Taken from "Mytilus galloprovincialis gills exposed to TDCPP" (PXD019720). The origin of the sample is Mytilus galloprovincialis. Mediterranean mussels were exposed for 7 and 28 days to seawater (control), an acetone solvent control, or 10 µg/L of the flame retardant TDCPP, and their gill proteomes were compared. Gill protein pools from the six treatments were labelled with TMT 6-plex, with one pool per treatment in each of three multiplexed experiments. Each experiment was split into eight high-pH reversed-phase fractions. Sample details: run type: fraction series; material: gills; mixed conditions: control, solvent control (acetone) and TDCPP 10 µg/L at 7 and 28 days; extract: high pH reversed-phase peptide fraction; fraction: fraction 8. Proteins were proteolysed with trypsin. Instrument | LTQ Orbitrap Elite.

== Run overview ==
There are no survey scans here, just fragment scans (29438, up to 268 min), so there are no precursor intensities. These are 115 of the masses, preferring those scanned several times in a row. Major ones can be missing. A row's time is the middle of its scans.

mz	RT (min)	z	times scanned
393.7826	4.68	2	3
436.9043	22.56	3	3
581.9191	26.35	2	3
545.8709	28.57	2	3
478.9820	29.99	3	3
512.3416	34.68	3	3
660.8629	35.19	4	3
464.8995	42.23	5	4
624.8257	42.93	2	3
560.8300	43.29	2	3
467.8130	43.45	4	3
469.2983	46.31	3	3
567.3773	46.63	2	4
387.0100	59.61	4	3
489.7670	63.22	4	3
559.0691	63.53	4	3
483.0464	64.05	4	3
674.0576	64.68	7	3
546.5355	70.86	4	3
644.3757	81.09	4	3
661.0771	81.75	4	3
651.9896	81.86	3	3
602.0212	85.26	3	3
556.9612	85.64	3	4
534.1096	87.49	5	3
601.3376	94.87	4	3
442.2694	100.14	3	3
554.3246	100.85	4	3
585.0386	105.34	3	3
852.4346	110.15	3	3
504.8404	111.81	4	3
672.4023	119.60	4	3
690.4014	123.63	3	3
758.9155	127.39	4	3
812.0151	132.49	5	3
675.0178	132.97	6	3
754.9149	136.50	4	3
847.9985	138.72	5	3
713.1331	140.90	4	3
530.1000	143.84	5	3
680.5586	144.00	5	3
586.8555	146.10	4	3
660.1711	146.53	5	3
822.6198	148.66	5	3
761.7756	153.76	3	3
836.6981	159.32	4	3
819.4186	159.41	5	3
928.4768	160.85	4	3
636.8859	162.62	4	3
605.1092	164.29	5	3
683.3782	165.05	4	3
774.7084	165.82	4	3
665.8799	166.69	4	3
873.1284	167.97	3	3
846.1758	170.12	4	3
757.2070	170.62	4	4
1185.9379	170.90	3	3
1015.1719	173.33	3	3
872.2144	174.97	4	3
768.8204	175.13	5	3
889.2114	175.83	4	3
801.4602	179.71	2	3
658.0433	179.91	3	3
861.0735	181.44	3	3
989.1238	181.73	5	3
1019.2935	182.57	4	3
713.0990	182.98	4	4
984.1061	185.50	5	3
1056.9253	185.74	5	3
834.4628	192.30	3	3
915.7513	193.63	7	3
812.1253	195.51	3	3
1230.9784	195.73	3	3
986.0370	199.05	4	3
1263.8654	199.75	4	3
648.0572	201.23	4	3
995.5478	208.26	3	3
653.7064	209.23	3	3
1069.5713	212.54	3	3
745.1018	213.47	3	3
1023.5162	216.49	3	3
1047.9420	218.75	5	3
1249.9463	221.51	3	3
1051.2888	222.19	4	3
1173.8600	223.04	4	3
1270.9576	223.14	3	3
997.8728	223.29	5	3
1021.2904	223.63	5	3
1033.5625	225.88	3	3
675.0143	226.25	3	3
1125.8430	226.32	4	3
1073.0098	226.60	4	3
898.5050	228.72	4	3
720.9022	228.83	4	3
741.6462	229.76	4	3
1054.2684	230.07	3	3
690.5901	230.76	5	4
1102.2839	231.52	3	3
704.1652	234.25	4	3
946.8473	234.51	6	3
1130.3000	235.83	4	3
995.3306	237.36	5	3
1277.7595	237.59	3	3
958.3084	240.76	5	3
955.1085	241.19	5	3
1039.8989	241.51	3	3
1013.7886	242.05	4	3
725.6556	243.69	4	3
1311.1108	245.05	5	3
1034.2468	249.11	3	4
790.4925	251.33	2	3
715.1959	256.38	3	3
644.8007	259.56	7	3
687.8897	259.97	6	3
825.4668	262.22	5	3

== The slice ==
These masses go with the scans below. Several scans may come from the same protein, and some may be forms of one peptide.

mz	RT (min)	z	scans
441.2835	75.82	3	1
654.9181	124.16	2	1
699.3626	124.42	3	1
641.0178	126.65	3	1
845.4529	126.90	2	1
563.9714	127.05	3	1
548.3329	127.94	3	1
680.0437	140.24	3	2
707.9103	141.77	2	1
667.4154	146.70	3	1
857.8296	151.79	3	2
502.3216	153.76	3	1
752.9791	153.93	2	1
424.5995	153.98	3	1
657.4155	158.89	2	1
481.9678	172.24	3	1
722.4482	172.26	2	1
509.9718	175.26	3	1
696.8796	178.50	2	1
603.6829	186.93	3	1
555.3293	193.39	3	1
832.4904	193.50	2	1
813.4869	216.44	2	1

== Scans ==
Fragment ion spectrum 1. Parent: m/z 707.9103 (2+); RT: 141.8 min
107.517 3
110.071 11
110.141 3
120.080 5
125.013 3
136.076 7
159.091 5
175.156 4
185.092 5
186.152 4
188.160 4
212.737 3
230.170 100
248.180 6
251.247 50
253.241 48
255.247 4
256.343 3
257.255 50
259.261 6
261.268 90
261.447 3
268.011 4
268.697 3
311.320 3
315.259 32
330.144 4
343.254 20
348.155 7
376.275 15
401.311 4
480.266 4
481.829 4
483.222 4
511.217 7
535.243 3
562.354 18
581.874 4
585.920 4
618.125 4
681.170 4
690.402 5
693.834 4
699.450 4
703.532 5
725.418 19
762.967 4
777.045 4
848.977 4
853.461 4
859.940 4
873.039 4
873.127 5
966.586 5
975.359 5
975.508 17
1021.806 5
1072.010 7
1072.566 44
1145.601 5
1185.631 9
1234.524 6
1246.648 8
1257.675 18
Labelled peaks: imm(Y) (136.076) | imm(W) (159.091) | intact tag (230.170) | a1 (315.259) | int. PSY-H2O (330.144) | b1 (343.254) | int. PSY (348.155) | y1 (376.275) | int. PSYY (511.217) | y2 (562.354) | b4 (690.402) | y3 (725.418) | b5 (853.461) | y5 (975.508) | y6 (1072.566)
Assignment: (+229.16)-IPSYYWK(+229.16)
Chance of being right: 98%
Other candidates: none found

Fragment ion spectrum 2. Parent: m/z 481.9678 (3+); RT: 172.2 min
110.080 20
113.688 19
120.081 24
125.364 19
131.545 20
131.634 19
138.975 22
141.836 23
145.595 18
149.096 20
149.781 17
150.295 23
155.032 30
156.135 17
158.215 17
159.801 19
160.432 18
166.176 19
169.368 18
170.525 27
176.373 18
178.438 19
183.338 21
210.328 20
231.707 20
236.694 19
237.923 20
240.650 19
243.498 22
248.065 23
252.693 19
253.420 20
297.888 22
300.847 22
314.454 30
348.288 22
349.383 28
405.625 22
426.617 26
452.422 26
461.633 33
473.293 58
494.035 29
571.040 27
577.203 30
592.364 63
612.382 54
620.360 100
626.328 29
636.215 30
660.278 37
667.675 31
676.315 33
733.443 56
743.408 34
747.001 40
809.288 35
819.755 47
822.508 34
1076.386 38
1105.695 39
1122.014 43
Labelled peaks: imm(F) (120.081) | b3 (473.293) | a4 (592.364) | y5 (612.382) | b4 (620.360) | b5 (733.443)
Assignment: (+229.16)-TAAFLVPILNR
Chance of being right: 90%
Other candidates: none found

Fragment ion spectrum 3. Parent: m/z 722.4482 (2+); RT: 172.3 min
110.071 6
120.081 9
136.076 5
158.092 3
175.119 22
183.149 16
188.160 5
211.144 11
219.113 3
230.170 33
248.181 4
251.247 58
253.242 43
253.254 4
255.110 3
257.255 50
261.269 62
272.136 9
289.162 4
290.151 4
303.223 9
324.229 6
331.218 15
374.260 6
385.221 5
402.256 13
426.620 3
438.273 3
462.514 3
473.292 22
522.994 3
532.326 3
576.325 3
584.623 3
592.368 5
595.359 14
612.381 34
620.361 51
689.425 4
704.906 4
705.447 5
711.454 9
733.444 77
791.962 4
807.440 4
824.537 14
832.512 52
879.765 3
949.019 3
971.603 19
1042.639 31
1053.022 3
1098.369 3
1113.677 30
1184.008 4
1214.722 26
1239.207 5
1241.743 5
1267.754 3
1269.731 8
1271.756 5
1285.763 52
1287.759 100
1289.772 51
The same neutral mass as scan 2, at another charge and at about the same time. The peaks in common include that scan's b3, b4, b5 and y5.
Labelled peaks: imm(F) (120.081) | y1-NH3 (158.092) | y1 (175.119) | int. PI-CO (183.149) | int. PI (211.144) | int. AF (219.113) | intact tag (230.170) | y2-NH3 (272.136) | y2 (289.162) | int. AAF (290.151) | a1 (303.223) | int. PIL (324.229) | b1 (331.218) | a2 (374.260) | y3-NH3 (385.221) | b2 (402.256) | int. PILN (438.273) | b3 (473.292) | a4 (592.368) | y5-NH3 (595.359) | y5 (612.381) | b4 (620.361) | a5 (705.447) | y6 (711.454) | b5 (733.444) | y7 (824.537) | b6 (832.512) | y8 (971.603) | y10 (1113.677)
Assignment: (+229.16)-TAAFLVPILNR
Chance of being right: 99%
Other candidates: none found

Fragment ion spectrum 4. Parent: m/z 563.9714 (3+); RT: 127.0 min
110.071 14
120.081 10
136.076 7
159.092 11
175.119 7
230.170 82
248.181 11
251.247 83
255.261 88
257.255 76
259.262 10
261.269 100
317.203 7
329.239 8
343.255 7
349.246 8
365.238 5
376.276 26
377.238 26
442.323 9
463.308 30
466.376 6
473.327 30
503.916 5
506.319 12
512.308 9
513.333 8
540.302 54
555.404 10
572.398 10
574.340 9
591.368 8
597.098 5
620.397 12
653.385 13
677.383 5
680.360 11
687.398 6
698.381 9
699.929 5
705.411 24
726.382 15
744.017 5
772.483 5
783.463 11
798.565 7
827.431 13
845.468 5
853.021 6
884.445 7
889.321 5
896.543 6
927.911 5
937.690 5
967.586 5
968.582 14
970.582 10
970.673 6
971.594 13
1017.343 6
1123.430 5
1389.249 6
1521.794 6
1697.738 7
Labelled peaks: imm(F) (120.081) | imm(Y) (136.076) | imm(W) (159.092) | intact tag (230.170) | a1 (349.246) | y1 (376.276) | b1 (377.238) | y2 (463.308) | a2 (512.308) | b2 (540.302) | y3-NH3 (574.340) | y3 (591.368) | y5-H2O (687.398) | a3 (698.381) | y5 (705.411) | b3 (726.382) | b4 (827.431) | y7-H2O (845.468) | b5 (884.445)
Assignment: (+229.16)-FYWTGTGGQSK(+229.16)
Chance of being right: 99%
Other candidates: none found

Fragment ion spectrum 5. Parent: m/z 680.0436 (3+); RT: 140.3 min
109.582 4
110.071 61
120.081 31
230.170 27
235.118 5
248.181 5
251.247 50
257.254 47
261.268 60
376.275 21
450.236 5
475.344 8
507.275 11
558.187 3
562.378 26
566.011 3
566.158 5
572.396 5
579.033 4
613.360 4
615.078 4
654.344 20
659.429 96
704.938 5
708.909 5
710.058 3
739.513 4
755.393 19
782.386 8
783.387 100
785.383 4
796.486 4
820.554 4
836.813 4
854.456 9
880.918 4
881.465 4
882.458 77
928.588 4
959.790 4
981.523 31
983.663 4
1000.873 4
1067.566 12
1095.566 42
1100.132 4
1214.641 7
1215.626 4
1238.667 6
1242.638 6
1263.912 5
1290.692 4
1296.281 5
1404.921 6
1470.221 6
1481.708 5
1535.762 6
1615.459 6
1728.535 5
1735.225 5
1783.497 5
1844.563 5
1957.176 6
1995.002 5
Labelled peaks: imm(H) (110.071) | imm(F) (120.081) | intact tag (230.170) | int. HP (235.118) | y1 (376.275) | y2 (475.344) | b3 (507.275) | y3 (562.378) | b4 (654.344) | y4 (659.429) | a5 (755.393) | b12²⁺ (782.386) | b5 (783.387) | y5 (796.486) | a6 (854.456) | b6 (882.458) | b7 (981.523) | a8 (1067.566) | b8 (1095.566) | a9 (1214.641) | b9 (1242.638)
Assignment: (+229.16)-GGYFEVVNFHPSVK(+229.16)
Chance of being right: 99%
Other candidates: none found

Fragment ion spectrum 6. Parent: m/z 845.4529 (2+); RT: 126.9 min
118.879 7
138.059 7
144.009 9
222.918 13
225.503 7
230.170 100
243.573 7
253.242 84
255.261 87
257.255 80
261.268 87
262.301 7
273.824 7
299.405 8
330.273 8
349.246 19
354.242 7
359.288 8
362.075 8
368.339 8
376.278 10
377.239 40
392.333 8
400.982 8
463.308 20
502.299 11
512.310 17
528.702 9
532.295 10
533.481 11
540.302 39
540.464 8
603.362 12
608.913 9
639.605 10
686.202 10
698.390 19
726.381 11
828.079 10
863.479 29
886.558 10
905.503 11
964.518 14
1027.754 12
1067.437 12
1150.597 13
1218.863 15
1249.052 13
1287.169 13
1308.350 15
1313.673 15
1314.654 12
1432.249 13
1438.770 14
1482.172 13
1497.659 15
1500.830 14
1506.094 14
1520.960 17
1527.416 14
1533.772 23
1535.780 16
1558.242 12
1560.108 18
The same neutral mass as scan 4, in a different charge state and at about the same time. Shared peaks include scan 4's b1, b2, b3, y1 and y2.
Labelled peaks: intact tag (230.170) | a1 (349.246) | y1 (376.278) | b1 (377.239) | y2 (463.308) | a2 (512.310) | b2 (540.302) | a3 (698.390) | b3 (726.381) | y7 (863.479) | y8 (964.518) | y9 (1150.597) | y10 (1313.673)
Assignment: (+229.16)-FYWTGTGGQSK(+229.16)
Chance of being right: 99%
Other candidates: none found

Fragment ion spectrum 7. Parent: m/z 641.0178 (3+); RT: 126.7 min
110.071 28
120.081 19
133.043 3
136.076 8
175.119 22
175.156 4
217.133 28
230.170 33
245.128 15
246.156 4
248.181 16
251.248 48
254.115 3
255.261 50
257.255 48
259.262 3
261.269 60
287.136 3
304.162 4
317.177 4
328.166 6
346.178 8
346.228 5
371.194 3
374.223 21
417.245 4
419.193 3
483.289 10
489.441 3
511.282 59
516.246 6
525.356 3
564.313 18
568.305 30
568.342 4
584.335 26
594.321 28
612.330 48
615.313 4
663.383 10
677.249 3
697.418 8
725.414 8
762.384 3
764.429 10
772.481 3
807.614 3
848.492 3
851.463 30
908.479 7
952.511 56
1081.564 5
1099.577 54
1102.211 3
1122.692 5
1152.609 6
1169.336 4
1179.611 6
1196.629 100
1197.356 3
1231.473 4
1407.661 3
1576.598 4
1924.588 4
Labelled peaks: imm(H) (110.071) | imm(F) (120.081) | y1 (175.119) | int. PF-CO (217.133) | intact tag (230.170) | int. PF (245.128) | y2-NH3 (287.136) | y2 (304.162) | int. PFT-H2O (328.166) | int. PFT (346.178) | a2 (346.228) | b2 (374.223) | y3 (417.245) | a3 (483.289) | b3 (511.282) | y4 (564.313) | a4 (584.335) | b4-H2O (594.321) | b4 (612.330) | y5 (663.383) | a5 (697.418) | b5 (725.414) | y6 (764.429) | y7 (851.463) | y8 (952.511) | y9-H2O (1081.564) | y9 (1099.577) | y10-NH3 (1179.611) | y10 (1196.629)
Assignment: (+229.16)-GSHTIPFTSTVFIER
Chance of being right: 99%
Other candidates: none found

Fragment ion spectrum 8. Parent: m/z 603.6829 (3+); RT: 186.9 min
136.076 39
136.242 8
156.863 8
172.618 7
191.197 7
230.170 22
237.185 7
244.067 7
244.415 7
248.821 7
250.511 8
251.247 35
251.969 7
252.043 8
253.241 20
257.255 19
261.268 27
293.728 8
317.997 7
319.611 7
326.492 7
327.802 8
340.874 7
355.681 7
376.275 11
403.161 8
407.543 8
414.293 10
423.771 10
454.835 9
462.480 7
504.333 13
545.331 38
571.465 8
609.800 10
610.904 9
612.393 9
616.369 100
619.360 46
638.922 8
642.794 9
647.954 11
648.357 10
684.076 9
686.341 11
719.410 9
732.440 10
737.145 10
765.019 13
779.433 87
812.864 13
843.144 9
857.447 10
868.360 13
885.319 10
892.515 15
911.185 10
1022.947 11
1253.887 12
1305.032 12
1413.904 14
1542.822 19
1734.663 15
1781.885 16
Labelled peaks: imm(Y) (136.076) | intact tag (230.170) | y1 (376.275) | b2 (414.293) | y2 (504.333) | b3 (545.331) | b4 (616.369) | y3 (619.360) | y4 (732.440) | b5 (779.433) | b6 (892.515)
Assignment: (+229.16)-AIMAYLNAIDQK(+229.16)
Chance of being right: 99%
Other candidates: none found

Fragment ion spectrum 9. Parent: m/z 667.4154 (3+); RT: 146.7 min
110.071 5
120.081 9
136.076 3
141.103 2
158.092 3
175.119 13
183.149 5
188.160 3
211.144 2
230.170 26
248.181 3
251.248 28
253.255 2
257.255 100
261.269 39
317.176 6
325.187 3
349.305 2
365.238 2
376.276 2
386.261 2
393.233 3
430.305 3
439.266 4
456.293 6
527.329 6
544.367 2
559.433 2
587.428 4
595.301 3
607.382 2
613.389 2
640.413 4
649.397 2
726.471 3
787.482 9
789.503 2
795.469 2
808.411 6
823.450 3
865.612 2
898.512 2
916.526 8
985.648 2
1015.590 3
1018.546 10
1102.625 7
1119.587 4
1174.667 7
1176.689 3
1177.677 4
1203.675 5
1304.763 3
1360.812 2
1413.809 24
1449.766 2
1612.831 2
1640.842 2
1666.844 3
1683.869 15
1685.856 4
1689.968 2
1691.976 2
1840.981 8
Labelled peaks: imm(F) (120.081) | y1-NH3 (158.092) | y1 (175.119) | intact tag (230.170) | y4-NH3 (439.266) | y4 (456.293) | y5 (527.329) | a1 (559.433) | b1 (587.428) | b7²⁺ (607.382) | y6 (640.413) | y7 (787.482) | y8-H2O (898.512) | y8 (916.526) | b5 (985.648) | y9 (1015.590) | y10 (1102.625) | y11 (1203.675) | b8 (1360.812) | y13 (1413.809)
Assignment: (+229.16)-K(+229.16)PLTSVEFIAPLAR
Chance of being right: 99%
Other candidates: none found

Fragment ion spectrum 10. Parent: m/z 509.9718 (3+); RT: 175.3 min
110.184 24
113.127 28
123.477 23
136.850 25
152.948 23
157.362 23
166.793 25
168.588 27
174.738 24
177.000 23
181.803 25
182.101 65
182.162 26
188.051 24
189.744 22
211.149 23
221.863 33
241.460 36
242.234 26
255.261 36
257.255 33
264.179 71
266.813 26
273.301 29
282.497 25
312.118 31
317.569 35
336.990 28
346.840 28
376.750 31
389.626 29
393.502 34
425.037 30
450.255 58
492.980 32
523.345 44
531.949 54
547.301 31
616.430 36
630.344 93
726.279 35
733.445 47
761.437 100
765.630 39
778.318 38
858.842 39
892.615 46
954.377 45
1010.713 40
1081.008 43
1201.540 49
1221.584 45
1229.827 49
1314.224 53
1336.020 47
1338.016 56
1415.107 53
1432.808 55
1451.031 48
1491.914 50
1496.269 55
Labelled peaks: b2 (450.255) | y2 (523.345) | b3 (547.301) | b4-H2O (630.344) | a5 (733.445) | b5 (761.437)
Assignment: (+229.16)-GYPTLLMFK(+229.16)
Chance of being right: 90%
Other candidates: none found

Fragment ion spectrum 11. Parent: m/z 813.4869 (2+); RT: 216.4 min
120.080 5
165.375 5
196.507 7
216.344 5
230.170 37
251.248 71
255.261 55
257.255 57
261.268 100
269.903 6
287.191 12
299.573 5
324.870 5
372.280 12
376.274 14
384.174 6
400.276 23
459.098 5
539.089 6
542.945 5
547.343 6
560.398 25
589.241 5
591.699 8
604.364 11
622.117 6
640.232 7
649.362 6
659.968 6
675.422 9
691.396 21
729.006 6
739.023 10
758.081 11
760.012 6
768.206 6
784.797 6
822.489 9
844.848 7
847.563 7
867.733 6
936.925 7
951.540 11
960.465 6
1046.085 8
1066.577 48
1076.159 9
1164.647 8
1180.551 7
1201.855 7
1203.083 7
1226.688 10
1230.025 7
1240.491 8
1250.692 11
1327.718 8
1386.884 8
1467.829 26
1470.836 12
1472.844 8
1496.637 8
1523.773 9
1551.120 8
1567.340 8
Labelled peaks: imm(F) (120.080) | intact tag (230.170) | b1 (287.191) | a2 (372.280) | y1 (376.274) | b2 (400.276) | b3 (547.343) | y3 (560.398) | b4 (604.364) | y4 (675.422) | b5 (691.396) | y5 (822.489) | b7 (951.540) | b8 (1066.577) | y9 (1226.688) | b10 (1250.692)
Assignment: (+229.16)-GLFGSLFDALK(+229.16)
Chance of being right: 99%
Other candidates: none found

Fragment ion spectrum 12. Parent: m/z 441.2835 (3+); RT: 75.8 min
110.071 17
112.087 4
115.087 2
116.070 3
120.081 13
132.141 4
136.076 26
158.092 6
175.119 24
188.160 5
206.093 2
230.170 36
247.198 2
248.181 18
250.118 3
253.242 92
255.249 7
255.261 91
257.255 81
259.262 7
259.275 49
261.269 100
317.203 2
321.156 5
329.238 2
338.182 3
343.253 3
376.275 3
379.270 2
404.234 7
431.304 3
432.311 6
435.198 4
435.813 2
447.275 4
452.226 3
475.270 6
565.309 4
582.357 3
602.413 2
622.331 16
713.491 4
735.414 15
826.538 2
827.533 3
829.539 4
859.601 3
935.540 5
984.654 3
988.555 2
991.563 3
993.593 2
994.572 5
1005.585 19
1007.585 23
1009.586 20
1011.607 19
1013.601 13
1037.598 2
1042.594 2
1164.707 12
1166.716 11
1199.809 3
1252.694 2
Labelled peaks: imm(R-NH3) (112.087) | imm(Y) (136.076) | y1-NH3 (158.092) | y1 (175.119) | intact tag (230.170) | y2-NH3 (321.156) | y2 (338.182) | b3²⁺ (379.270) | y3-NH3 (435.198) | b4²⁺ (435.813) | y3 (452.226) | y4 (565.309) | y5 (622.331) | y6 (735.414) | b5 (984.654)
Assignment: (+229.16)-K(+229.16)IGLNYR
Chance of being right: 90%
Other candidates: none found

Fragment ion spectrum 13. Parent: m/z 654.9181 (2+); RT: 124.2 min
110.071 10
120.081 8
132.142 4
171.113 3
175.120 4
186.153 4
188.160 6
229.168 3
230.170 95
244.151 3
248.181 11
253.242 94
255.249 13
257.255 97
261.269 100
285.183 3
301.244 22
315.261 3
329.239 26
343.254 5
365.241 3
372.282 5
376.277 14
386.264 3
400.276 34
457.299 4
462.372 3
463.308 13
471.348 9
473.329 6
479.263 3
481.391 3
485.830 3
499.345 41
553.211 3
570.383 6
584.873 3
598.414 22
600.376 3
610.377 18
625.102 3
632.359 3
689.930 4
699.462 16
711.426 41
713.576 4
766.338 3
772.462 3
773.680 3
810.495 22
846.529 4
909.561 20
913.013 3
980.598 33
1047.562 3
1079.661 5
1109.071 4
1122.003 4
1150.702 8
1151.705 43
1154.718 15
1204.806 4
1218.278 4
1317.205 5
Labelled peaks: imm(F) (120.081) | intact tag (230.170) | a1 (301.244) | b1 (329.239) | a2 (372.282) | y1 (376.277) | b2 (400.276) | y2 (463.308) | a3 (471.348) | b3 (499.345) | b4 (598.414) | y3 (610.377) | b5 (699.462) | y4 (711.426) | y5 (810.495) | b6 (846.529) | y6 (909.561) | y7 (980.598)
Assignment: (+229.16)-VAVVTFSK(+229.16)
Chance of being right: 99%
Other candidates: none found

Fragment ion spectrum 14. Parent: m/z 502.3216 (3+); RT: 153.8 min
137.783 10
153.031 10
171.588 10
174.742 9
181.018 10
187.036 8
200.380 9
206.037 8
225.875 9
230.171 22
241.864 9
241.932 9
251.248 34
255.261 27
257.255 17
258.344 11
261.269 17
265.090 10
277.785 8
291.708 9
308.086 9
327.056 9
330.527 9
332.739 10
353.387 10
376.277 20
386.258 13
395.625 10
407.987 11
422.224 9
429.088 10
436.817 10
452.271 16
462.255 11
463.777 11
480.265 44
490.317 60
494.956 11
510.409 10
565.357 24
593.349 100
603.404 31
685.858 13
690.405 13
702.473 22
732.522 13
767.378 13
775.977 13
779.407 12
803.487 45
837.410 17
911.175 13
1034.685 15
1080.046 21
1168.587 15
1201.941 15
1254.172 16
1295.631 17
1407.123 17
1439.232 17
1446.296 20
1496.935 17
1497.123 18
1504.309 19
Labelled peaks: intact tag (230.171) | y1 (376.277) | a2 (452.271) | b2-H2O (462.255) | b2 (480.265) | y2 (490.317) | a3 (565.357) | b3 (593.349) | y3 (603.404) | b4 (690.405) | y4 (702.473) | b5 (803.487)
Assignment: (+229.16)-YSIPIVLNK(+229.16)
Chance of being right: 75%
Other candidates: (+229.16)-YSIPLVLNK(+229.16) 20%

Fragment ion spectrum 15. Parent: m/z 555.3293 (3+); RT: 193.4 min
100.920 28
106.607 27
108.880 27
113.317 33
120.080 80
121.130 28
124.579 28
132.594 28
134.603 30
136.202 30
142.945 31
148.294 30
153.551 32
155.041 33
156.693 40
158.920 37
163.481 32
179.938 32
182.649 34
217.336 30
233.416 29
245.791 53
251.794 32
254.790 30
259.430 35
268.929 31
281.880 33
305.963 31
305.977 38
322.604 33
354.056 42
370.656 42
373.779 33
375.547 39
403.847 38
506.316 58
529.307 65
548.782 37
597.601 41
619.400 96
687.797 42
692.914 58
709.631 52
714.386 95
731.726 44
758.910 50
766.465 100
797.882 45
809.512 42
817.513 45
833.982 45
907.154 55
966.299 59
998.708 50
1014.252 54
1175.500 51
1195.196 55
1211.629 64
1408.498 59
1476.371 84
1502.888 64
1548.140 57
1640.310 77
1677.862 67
Labelled peaks: imm(F) (120.080) | b2 (506.316) | y5 (529.307) | b3 (619.400) | y7 (714.386) | b4 (766.465)
Assignment: (+229.16)-LYIFALNAPLSGR
Chance of being right: 90%
Other candidates: none found

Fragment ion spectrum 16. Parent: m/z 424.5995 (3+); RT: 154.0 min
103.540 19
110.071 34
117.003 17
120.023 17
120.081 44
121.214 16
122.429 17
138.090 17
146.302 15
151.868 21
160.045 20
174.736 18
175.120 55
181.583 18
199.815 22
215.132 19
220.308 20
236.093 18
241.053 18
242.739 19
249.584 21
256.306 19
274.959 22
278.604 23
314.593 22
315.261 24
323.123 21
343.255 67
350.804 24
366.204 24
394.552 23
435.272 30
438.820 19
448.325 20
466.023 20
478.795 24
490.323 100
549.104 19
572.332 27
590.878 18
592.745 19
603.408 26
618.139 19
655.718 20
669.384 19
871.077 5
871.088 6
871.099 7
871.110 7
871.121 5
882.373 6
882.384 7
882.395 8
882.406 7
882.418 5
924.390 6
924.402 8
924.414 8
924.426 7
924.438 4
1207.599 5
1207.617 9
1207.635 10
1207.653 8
Labelled peaks: imm(H) (110.071) | imm(F) (120.081) | y1 (175.120) | a1 (315.261) | b1 (343.255) | y3 (435.272) | b2 (490.323) | y4 (572.332) | b3 (603.408) | y5 (669.384)
Assignment: (+229.16)-LFLPHLFR
Chance of being right: 85%
Other candidates: none found

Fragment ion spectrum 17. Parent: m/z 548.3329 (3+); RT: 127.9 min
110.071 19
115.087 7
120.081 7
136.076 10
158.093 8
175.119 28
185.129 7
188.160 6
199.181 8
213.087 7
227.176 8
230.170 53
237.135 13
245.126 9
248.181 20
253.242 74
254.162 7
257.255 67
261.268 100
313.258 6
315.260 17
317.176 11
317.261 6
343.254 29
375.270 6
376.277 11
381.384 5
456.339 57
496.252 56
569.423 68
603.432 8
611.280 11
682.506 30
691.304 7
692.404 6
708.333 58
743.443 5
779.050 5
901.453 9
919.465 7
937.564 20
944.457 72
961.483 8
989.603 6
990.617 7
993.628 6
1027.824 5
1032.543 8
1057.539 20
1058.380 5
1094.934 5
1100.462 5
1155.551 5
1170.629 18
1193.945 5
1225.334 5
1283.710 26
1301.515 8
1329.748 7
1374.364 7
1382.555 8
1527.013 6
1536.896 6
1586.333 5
Labelled peaks: imm(Y) (136.076) | y1-NH3 (158.093) | y1 (175.119) | int. IL-CO (199.181) | int. PD (213.087) | int. IL (227.176) | intact tag (230.170) | y2-NH3 (245.126) | int. PR (254.162) | a1 (315.260) | b1 (343.254) | b2 (456.339) | y4 (496.252) | b3 (569.423) | y5 (611.280) | b4 (682.506) | y6-NH3 (691.304) | y6 (708.333) | y8-NH3 (944.457) | y8 (961.483) | y9-NH3 (1057.539) | y10-NH3 (1170.629) | y11-NH3 (1283.710)
Assignment: (+229.16)-IILIPRPDYASR
Chance of being right: 99%
Other candidates: none found

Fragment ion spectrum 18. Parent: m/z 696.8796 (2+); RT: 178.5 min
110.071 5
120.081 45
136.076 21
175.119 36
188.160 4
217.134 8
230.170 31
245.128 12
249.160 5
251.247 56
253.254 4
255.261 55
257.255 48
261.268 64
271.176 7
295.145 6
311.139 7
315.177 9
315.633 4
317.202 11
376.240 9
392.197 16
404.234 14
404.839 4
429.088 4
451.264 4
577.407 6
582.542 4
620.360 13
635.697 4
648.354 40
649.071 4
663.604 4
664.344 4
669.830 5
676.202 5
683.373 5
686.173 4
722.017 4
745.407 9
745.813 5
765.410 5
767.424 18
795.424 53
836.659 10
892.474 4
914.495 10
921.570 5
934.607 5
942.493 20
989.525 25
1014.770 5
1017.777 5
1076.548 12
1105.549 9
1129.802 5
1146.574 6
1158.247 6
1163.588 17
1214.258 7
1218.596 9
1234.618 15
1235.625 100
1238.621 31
Labelled peaks: imm(F) (120.081) | imm(Y) (136.076) | y1 (175.119) | intact tag (230.170) | y2-NH3 (271.176) | b1 (317.202) | a2 (376.240) | int. PFF (392.197) | b2 (404.234) | y3 (451.264) | a4 (620.360) | b4 (648.354) | y5 (745.407) | a5 (767.424) | b5 (795.424) | y6 (892.474) | a6 (914.495) | b6 (942.493) | y7 (989.525) | y8 (1076.548) | b7 (1105.549)
Assignment: (+229.16)-SSPFFFYLR
Chance of being right: 99%
Other candidates: none found

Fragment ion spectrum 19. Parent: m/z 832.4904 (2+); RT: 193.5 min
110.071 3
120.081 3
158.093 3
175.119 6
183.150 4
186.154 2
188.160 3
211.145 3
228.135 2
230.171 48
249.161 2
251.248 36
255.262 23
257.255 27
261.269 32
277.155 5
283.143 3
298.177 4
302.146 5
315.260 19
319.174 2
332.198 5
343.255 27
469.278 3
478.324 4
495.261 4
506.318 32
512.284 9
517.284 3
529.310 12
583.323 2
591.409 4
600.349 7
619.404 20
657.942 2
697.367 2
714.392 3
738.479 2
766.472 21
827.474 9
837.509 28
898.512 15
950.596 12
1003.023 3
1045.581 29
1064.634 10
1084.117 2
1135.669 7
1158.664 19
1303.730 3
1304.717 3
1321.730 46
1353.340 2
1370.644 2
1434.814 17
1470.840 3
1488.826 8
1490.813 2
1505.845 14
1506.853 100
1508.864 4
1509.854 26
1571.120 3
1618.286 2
Same neutral mass as scan 15, in a different charge state and at about the same time. Recurring here: scan 15's b2, b3, b4, y5 and y7.
Labelled peaks: imm(F) (120.081) | y1-NH3 (158.093) | y1 (175.119) | int. PL-CO (183.150) | int. PL (211.145) | int. LN (228.135) | intact tag (230.171) | int. YI-CO (249.161) | int. YI (277.155) | int. NAP (283.143) | int. PLS (298.177) | y3-NH3 (302.146) | a1 (315.260) | y3 (319.174) | int. IFA (332.198) | b1 (343.255) | a2 (478.324) | int. YIFA (495.261) | b2 (506.318) | y5-NH3 (512.284) | y5 (529.310) | y6-NH3 (583.323) | a3 (591.409) | y6 (600.349) | b3 (619.404) | y7-NH3 (697.367) | y7 (714.392) | a4 (738.479) | b4 (766.472) | y8 (827.474) | b5 (837.509) | y9 (898.512) | b6 (950.596) | y10 (1045.581) | b7 (1064.634) | b8 (1135.669) | y11 (1158.664) | y12 (1321.730)
Assignment: (+229.16)-LYIFALNAPLSGR
Chance of being right: 99%
Other candidates: none found

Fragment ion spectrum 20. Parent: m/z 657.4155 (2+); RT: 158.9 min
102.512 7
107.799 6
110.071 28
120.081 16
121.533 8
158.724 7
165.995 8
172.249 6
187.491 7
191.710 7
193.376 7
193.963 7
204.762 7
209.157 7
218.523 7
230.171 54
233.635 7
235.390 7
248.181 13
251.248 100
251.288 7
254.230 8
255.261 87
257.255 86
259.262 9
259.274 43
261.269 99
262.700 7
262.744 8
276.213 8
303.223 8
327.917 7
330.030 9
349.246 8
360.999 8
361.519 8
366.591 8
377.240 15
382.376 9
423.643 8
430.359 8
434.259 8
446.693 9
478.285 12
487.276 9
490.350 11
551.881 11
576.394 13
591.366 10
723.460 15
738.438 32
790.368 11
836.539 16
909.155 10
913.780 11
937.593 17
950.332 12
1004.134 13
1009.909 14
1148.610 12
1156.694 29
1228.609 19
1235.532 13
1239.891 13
Labelled peaks: imm(F) (120.081) | intact tag (230.171) | a1 (349.246) | b1 (377.240) | b2 (478.285) | y3 (576.394) | b3 (591.366) | y4 (723.460) | b4 (738.438) | y5 (836.539) | y6 (937.593)
Assignment: (+229.16)-FTIFVTK(+229.16)
Chance of being right: 90%
Other candidates: none found

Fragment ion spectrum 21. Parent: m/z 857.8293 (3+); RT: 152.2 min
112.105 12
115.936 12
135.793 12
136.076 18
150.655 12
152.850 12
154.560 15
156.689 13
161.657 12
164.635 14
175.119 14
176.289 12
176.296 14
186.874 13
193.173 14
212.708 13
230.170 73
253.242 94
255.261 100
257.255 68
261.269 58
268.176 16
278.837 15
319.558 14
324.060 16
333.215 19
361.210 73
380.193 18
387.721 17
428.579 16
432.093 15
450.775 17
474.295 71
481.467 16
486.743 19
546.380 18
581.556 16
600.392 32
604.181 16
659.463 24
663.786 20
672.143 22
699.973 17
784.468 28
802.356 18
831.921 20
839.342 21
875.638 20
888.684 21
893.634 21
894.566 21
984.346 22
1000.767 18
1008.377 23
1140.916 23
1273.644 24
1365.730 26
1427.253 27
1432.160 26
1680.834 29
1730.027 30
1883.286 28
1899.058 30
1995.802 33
Labelled peaks: imm(Y) (136.076) | y1 (175.119) | intact tag (230.170) | a1 (333.215) | b1 (361.210) | b2 (474.295) | y7 (784.468)
Assignment: (+229.16)-MIPPNASLVK(+229.16)YDNPVLVSR
Chance of being right: 30%
Other candidates: none found

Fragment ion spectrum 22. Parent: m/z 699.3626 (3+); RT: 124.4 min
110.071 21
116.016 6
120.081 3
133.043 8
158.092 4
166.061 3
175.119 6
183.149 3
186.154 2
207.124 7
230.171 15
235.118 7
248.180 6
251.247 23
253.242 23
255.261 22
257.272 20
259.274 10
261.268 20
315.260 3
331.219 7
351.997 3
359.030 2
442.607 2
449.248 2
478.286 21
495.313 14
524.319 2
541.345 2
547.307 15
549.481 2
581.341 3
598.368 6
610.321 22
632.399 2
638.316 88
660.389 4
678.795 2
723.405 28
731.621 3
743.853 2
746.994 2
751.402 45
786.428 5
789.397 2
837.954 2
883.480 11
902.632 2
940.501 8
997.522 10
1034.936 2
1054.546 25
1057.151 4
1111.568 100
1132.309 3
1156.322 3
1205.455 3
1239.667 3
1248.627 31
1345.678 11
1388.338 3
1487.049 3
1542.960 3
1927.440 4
Labelled peaks: imm(H) (110.071) | imm(F) (120.081) | imm(C(cam)) (133.043) | y1-NH3 (158.092) | y1 (175.119) | int. PH-CO (207.124) | intact tag (230.171) | int. PH (235.118) | b1 (331.219) | b2 (478.286) | y5-NH3 (524.319) | y5 (541.345) | y6-NH3 (581.341) | y6 (598.368) | a3 (610.321) | b3 (638.316) | a4 (723.405) | b4 (751.402) | y8 (786.428) | y9 (883.480) | y10 (940.501) | y11 (997.522) | y12 (1054.546) | y13 (1111.568) | y14 (1248.627) | y15 (1345.678)
Assignment: (+229.16)-TFC(+57.02)IPHGGGGPGMGPIGVR
Chance of being right: 99%
Other candidates: none found

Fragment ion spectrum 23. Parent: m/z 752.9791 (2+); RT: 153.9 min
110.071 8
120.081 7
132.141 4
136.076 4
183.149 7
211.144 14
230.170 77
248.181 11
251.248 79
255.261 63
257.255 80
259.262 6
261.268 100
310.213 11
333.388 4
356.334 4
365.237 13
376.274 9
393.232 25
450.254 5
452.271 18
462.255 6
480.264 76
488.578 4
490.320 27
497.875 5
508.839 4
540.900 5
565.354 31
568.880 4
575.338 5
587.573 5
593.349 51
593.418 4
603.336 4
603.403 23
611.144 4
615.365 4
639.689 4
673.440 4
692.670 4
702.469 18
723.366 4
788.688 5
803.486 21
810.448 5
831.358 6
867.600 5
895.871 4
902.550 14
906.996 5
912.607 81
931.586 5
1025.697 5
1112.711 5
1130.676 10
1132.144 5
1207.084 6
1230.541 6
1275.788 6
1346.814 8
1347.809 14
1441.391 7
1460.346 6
Labelled peaks: imm(Y) (136.076) | int. IP-CO (183.149) | int. IP (211.144) | intact tag (230.170) | int. PIV (310.213) | a1 (365.237) | y1 (376.274) | b1 (393.232) | a2 (452.271) | b2-H2O (462.255) | b2 (480.264) | y2 (490.320) | a3 (565.354) | b3-H2O (575.338) | b3 (593.349) | y3 (603.403) | y4 (702.469) | b5 (803.486) | b6 (902.550) | y6 (912.607) | y7 (1025.697) | y8 (1112.711)
Assignment: (+229.16)-YSIPIVLNK(+229.16)
Chance of being right: 75%
Other candidates: (+229.16)-YSIPLVLNK(+229.16) 20%

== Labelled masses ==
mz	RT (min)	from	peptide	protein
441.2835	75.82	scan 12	(+229.16)-K(+229.16)IGLNYR	Fibrillin 1 (A0A8B6GUZ8)
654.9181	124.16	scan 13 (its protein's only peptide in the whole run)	(+229.16)-VAVVTFSK(+229.16)	Collagen, type VI, alpha (A0A8B6EL31) (rests on one peptide)
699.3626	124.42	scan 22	(+229.16)-TFC(+57.02)IPHGGGGPGMGPIGVR	Glycine cleavage system P protein (A0A8B6EPE6)
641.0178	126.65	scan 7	(+229.16)-GSHTIPFTSTVFIER	Probable glutamine--tRNA ligase (A0A8B6FWA8)
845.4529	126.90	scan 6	(+229.16)-FYWTGTGGQSK(+229.16)	Fibrillin 1 (A0A8B6GUZ8)
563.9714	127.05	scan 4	(+229.16)-FYWTGTGGQSK(+229.16)	Fibrillin 1 (A0A8B6GUZ8)
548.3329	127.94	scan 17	(+229.16)-IILIPRPDYASR	ATPase AAA-type core domain-containing protein (A0A8B6F3V5)
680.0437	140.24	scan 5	(+229.16)-GGYFEVVNFHPSVK(+229.16)	alanine transaminase (A0A8B6EIW3)
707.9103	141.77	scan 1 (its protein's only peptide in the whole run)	(+229.16)-IPSYYWK(+229.16)	Beta-galactosidase (A0A8B6GLG1) (rests on one peptide)
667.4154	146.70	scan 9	(+229.16)-K(+229.16)PLTSVEFIAPLAR	ATPase AAA-type core domain-containing protein (A0A8B6F3V5)
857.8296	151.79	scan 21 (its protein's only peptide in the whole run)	(+229.16)-MIPPNASLVK(+229.16)YDNPVLVSR (only a guess)	Dynein light intermediate chain, axonemal (A0A8B6HSL7), if the peptide is right (rests on one peptide)
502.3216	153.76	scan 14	(+229.16)-YSIPIVLNK(+229.16) (I or L uncertain)	RNA helicase (A0A8B6C6W9)
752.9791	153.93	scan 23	(+229.16)-YSIPIVLNK(+229.16) (I or L uncertain)	RNA helicase (A0A8B6C6W9)
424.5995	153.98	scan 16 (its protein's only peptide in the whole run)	(+229.16)-LFLPHLFR	Proteasome activator subunit 4 (A0A8B6DN62) (rests on one peptide)
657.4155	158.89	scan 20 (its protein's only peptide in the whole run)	(+229.16)-FTIFVTK(+229.16)	Uncharacterized protein (A0A8B6EI81) (rests on one peptide)
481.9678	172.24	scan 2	(+229.16)-TAAFLVPILNR	RNA helicase (A0A8B6C6W9)
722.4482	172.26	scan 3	(+229.16)-TAAFLVPILNR	RNA helicase (A0A8B6C6W9)
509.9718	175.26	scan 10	(+229.16)-GYPTLLMFK(+229.16)	Thioredoxin domain-containing protein 5 (A0A8B6BT38)
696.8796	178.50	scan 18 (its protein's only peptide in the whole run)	(+229.16)-SSPFFFYLR	V-type H+-transporting ATPase S1 subunit (A0A8B6CFM7) (rests on one peptide)
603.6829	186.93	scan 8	(+229.16)-AIMAYLNAIDQK(+229.16)	Glycine cleavage system P protein (A0A8B6EPE6)
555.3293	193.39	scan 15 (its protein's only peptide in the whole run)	(+229.16)-LYIFALNAPLSGR	Collagen, type XVIII, alpha (A0A8B6F7Q1) (rests on one peptide)
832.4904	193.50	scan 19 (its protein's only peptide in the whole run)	(+229.16)-LYIFALNAPLSGR	Collagen, type XVIII, alpha (A0A8B6F7Q1) (rests on one peptide)
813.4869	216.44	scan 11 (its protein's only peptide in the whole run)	(+229.16)-GLFGSLFDALK(+229.16)	Uncharacterized protein (A0A8B6EQN5) (rests on one peptide)

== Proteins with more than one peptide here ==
- Scans 2, 3, 14 and 23: 2 peptides of RNA helicase (MGAL_10B055358, A0A8B6C6W9). These scans cover residues 377-385 and 399-409 of its 820 residues.
- Scans 4, 6 and 12: 2 peptides of Fibrillin 1 (MGAL_10B036187, A0A8B6GUZ8). These scans cover residues 258-268 and 1066-1072 of its 1369 residues.
- Scans 8 and 22: 2 peptides of Glycine cleavage system P protein (MGAL_10B068987, A0A8B6EPE6). These scans cover residues 239-250 and 366-384 of its 637 residues.
- Scans 9 and 17: 2 peptides of ATPase AAA-type core domain-containing protein (MGAL_10B040642, A0A8B6F3V5). These scans cover residues 708-719 and 774-787 of its 849 residues.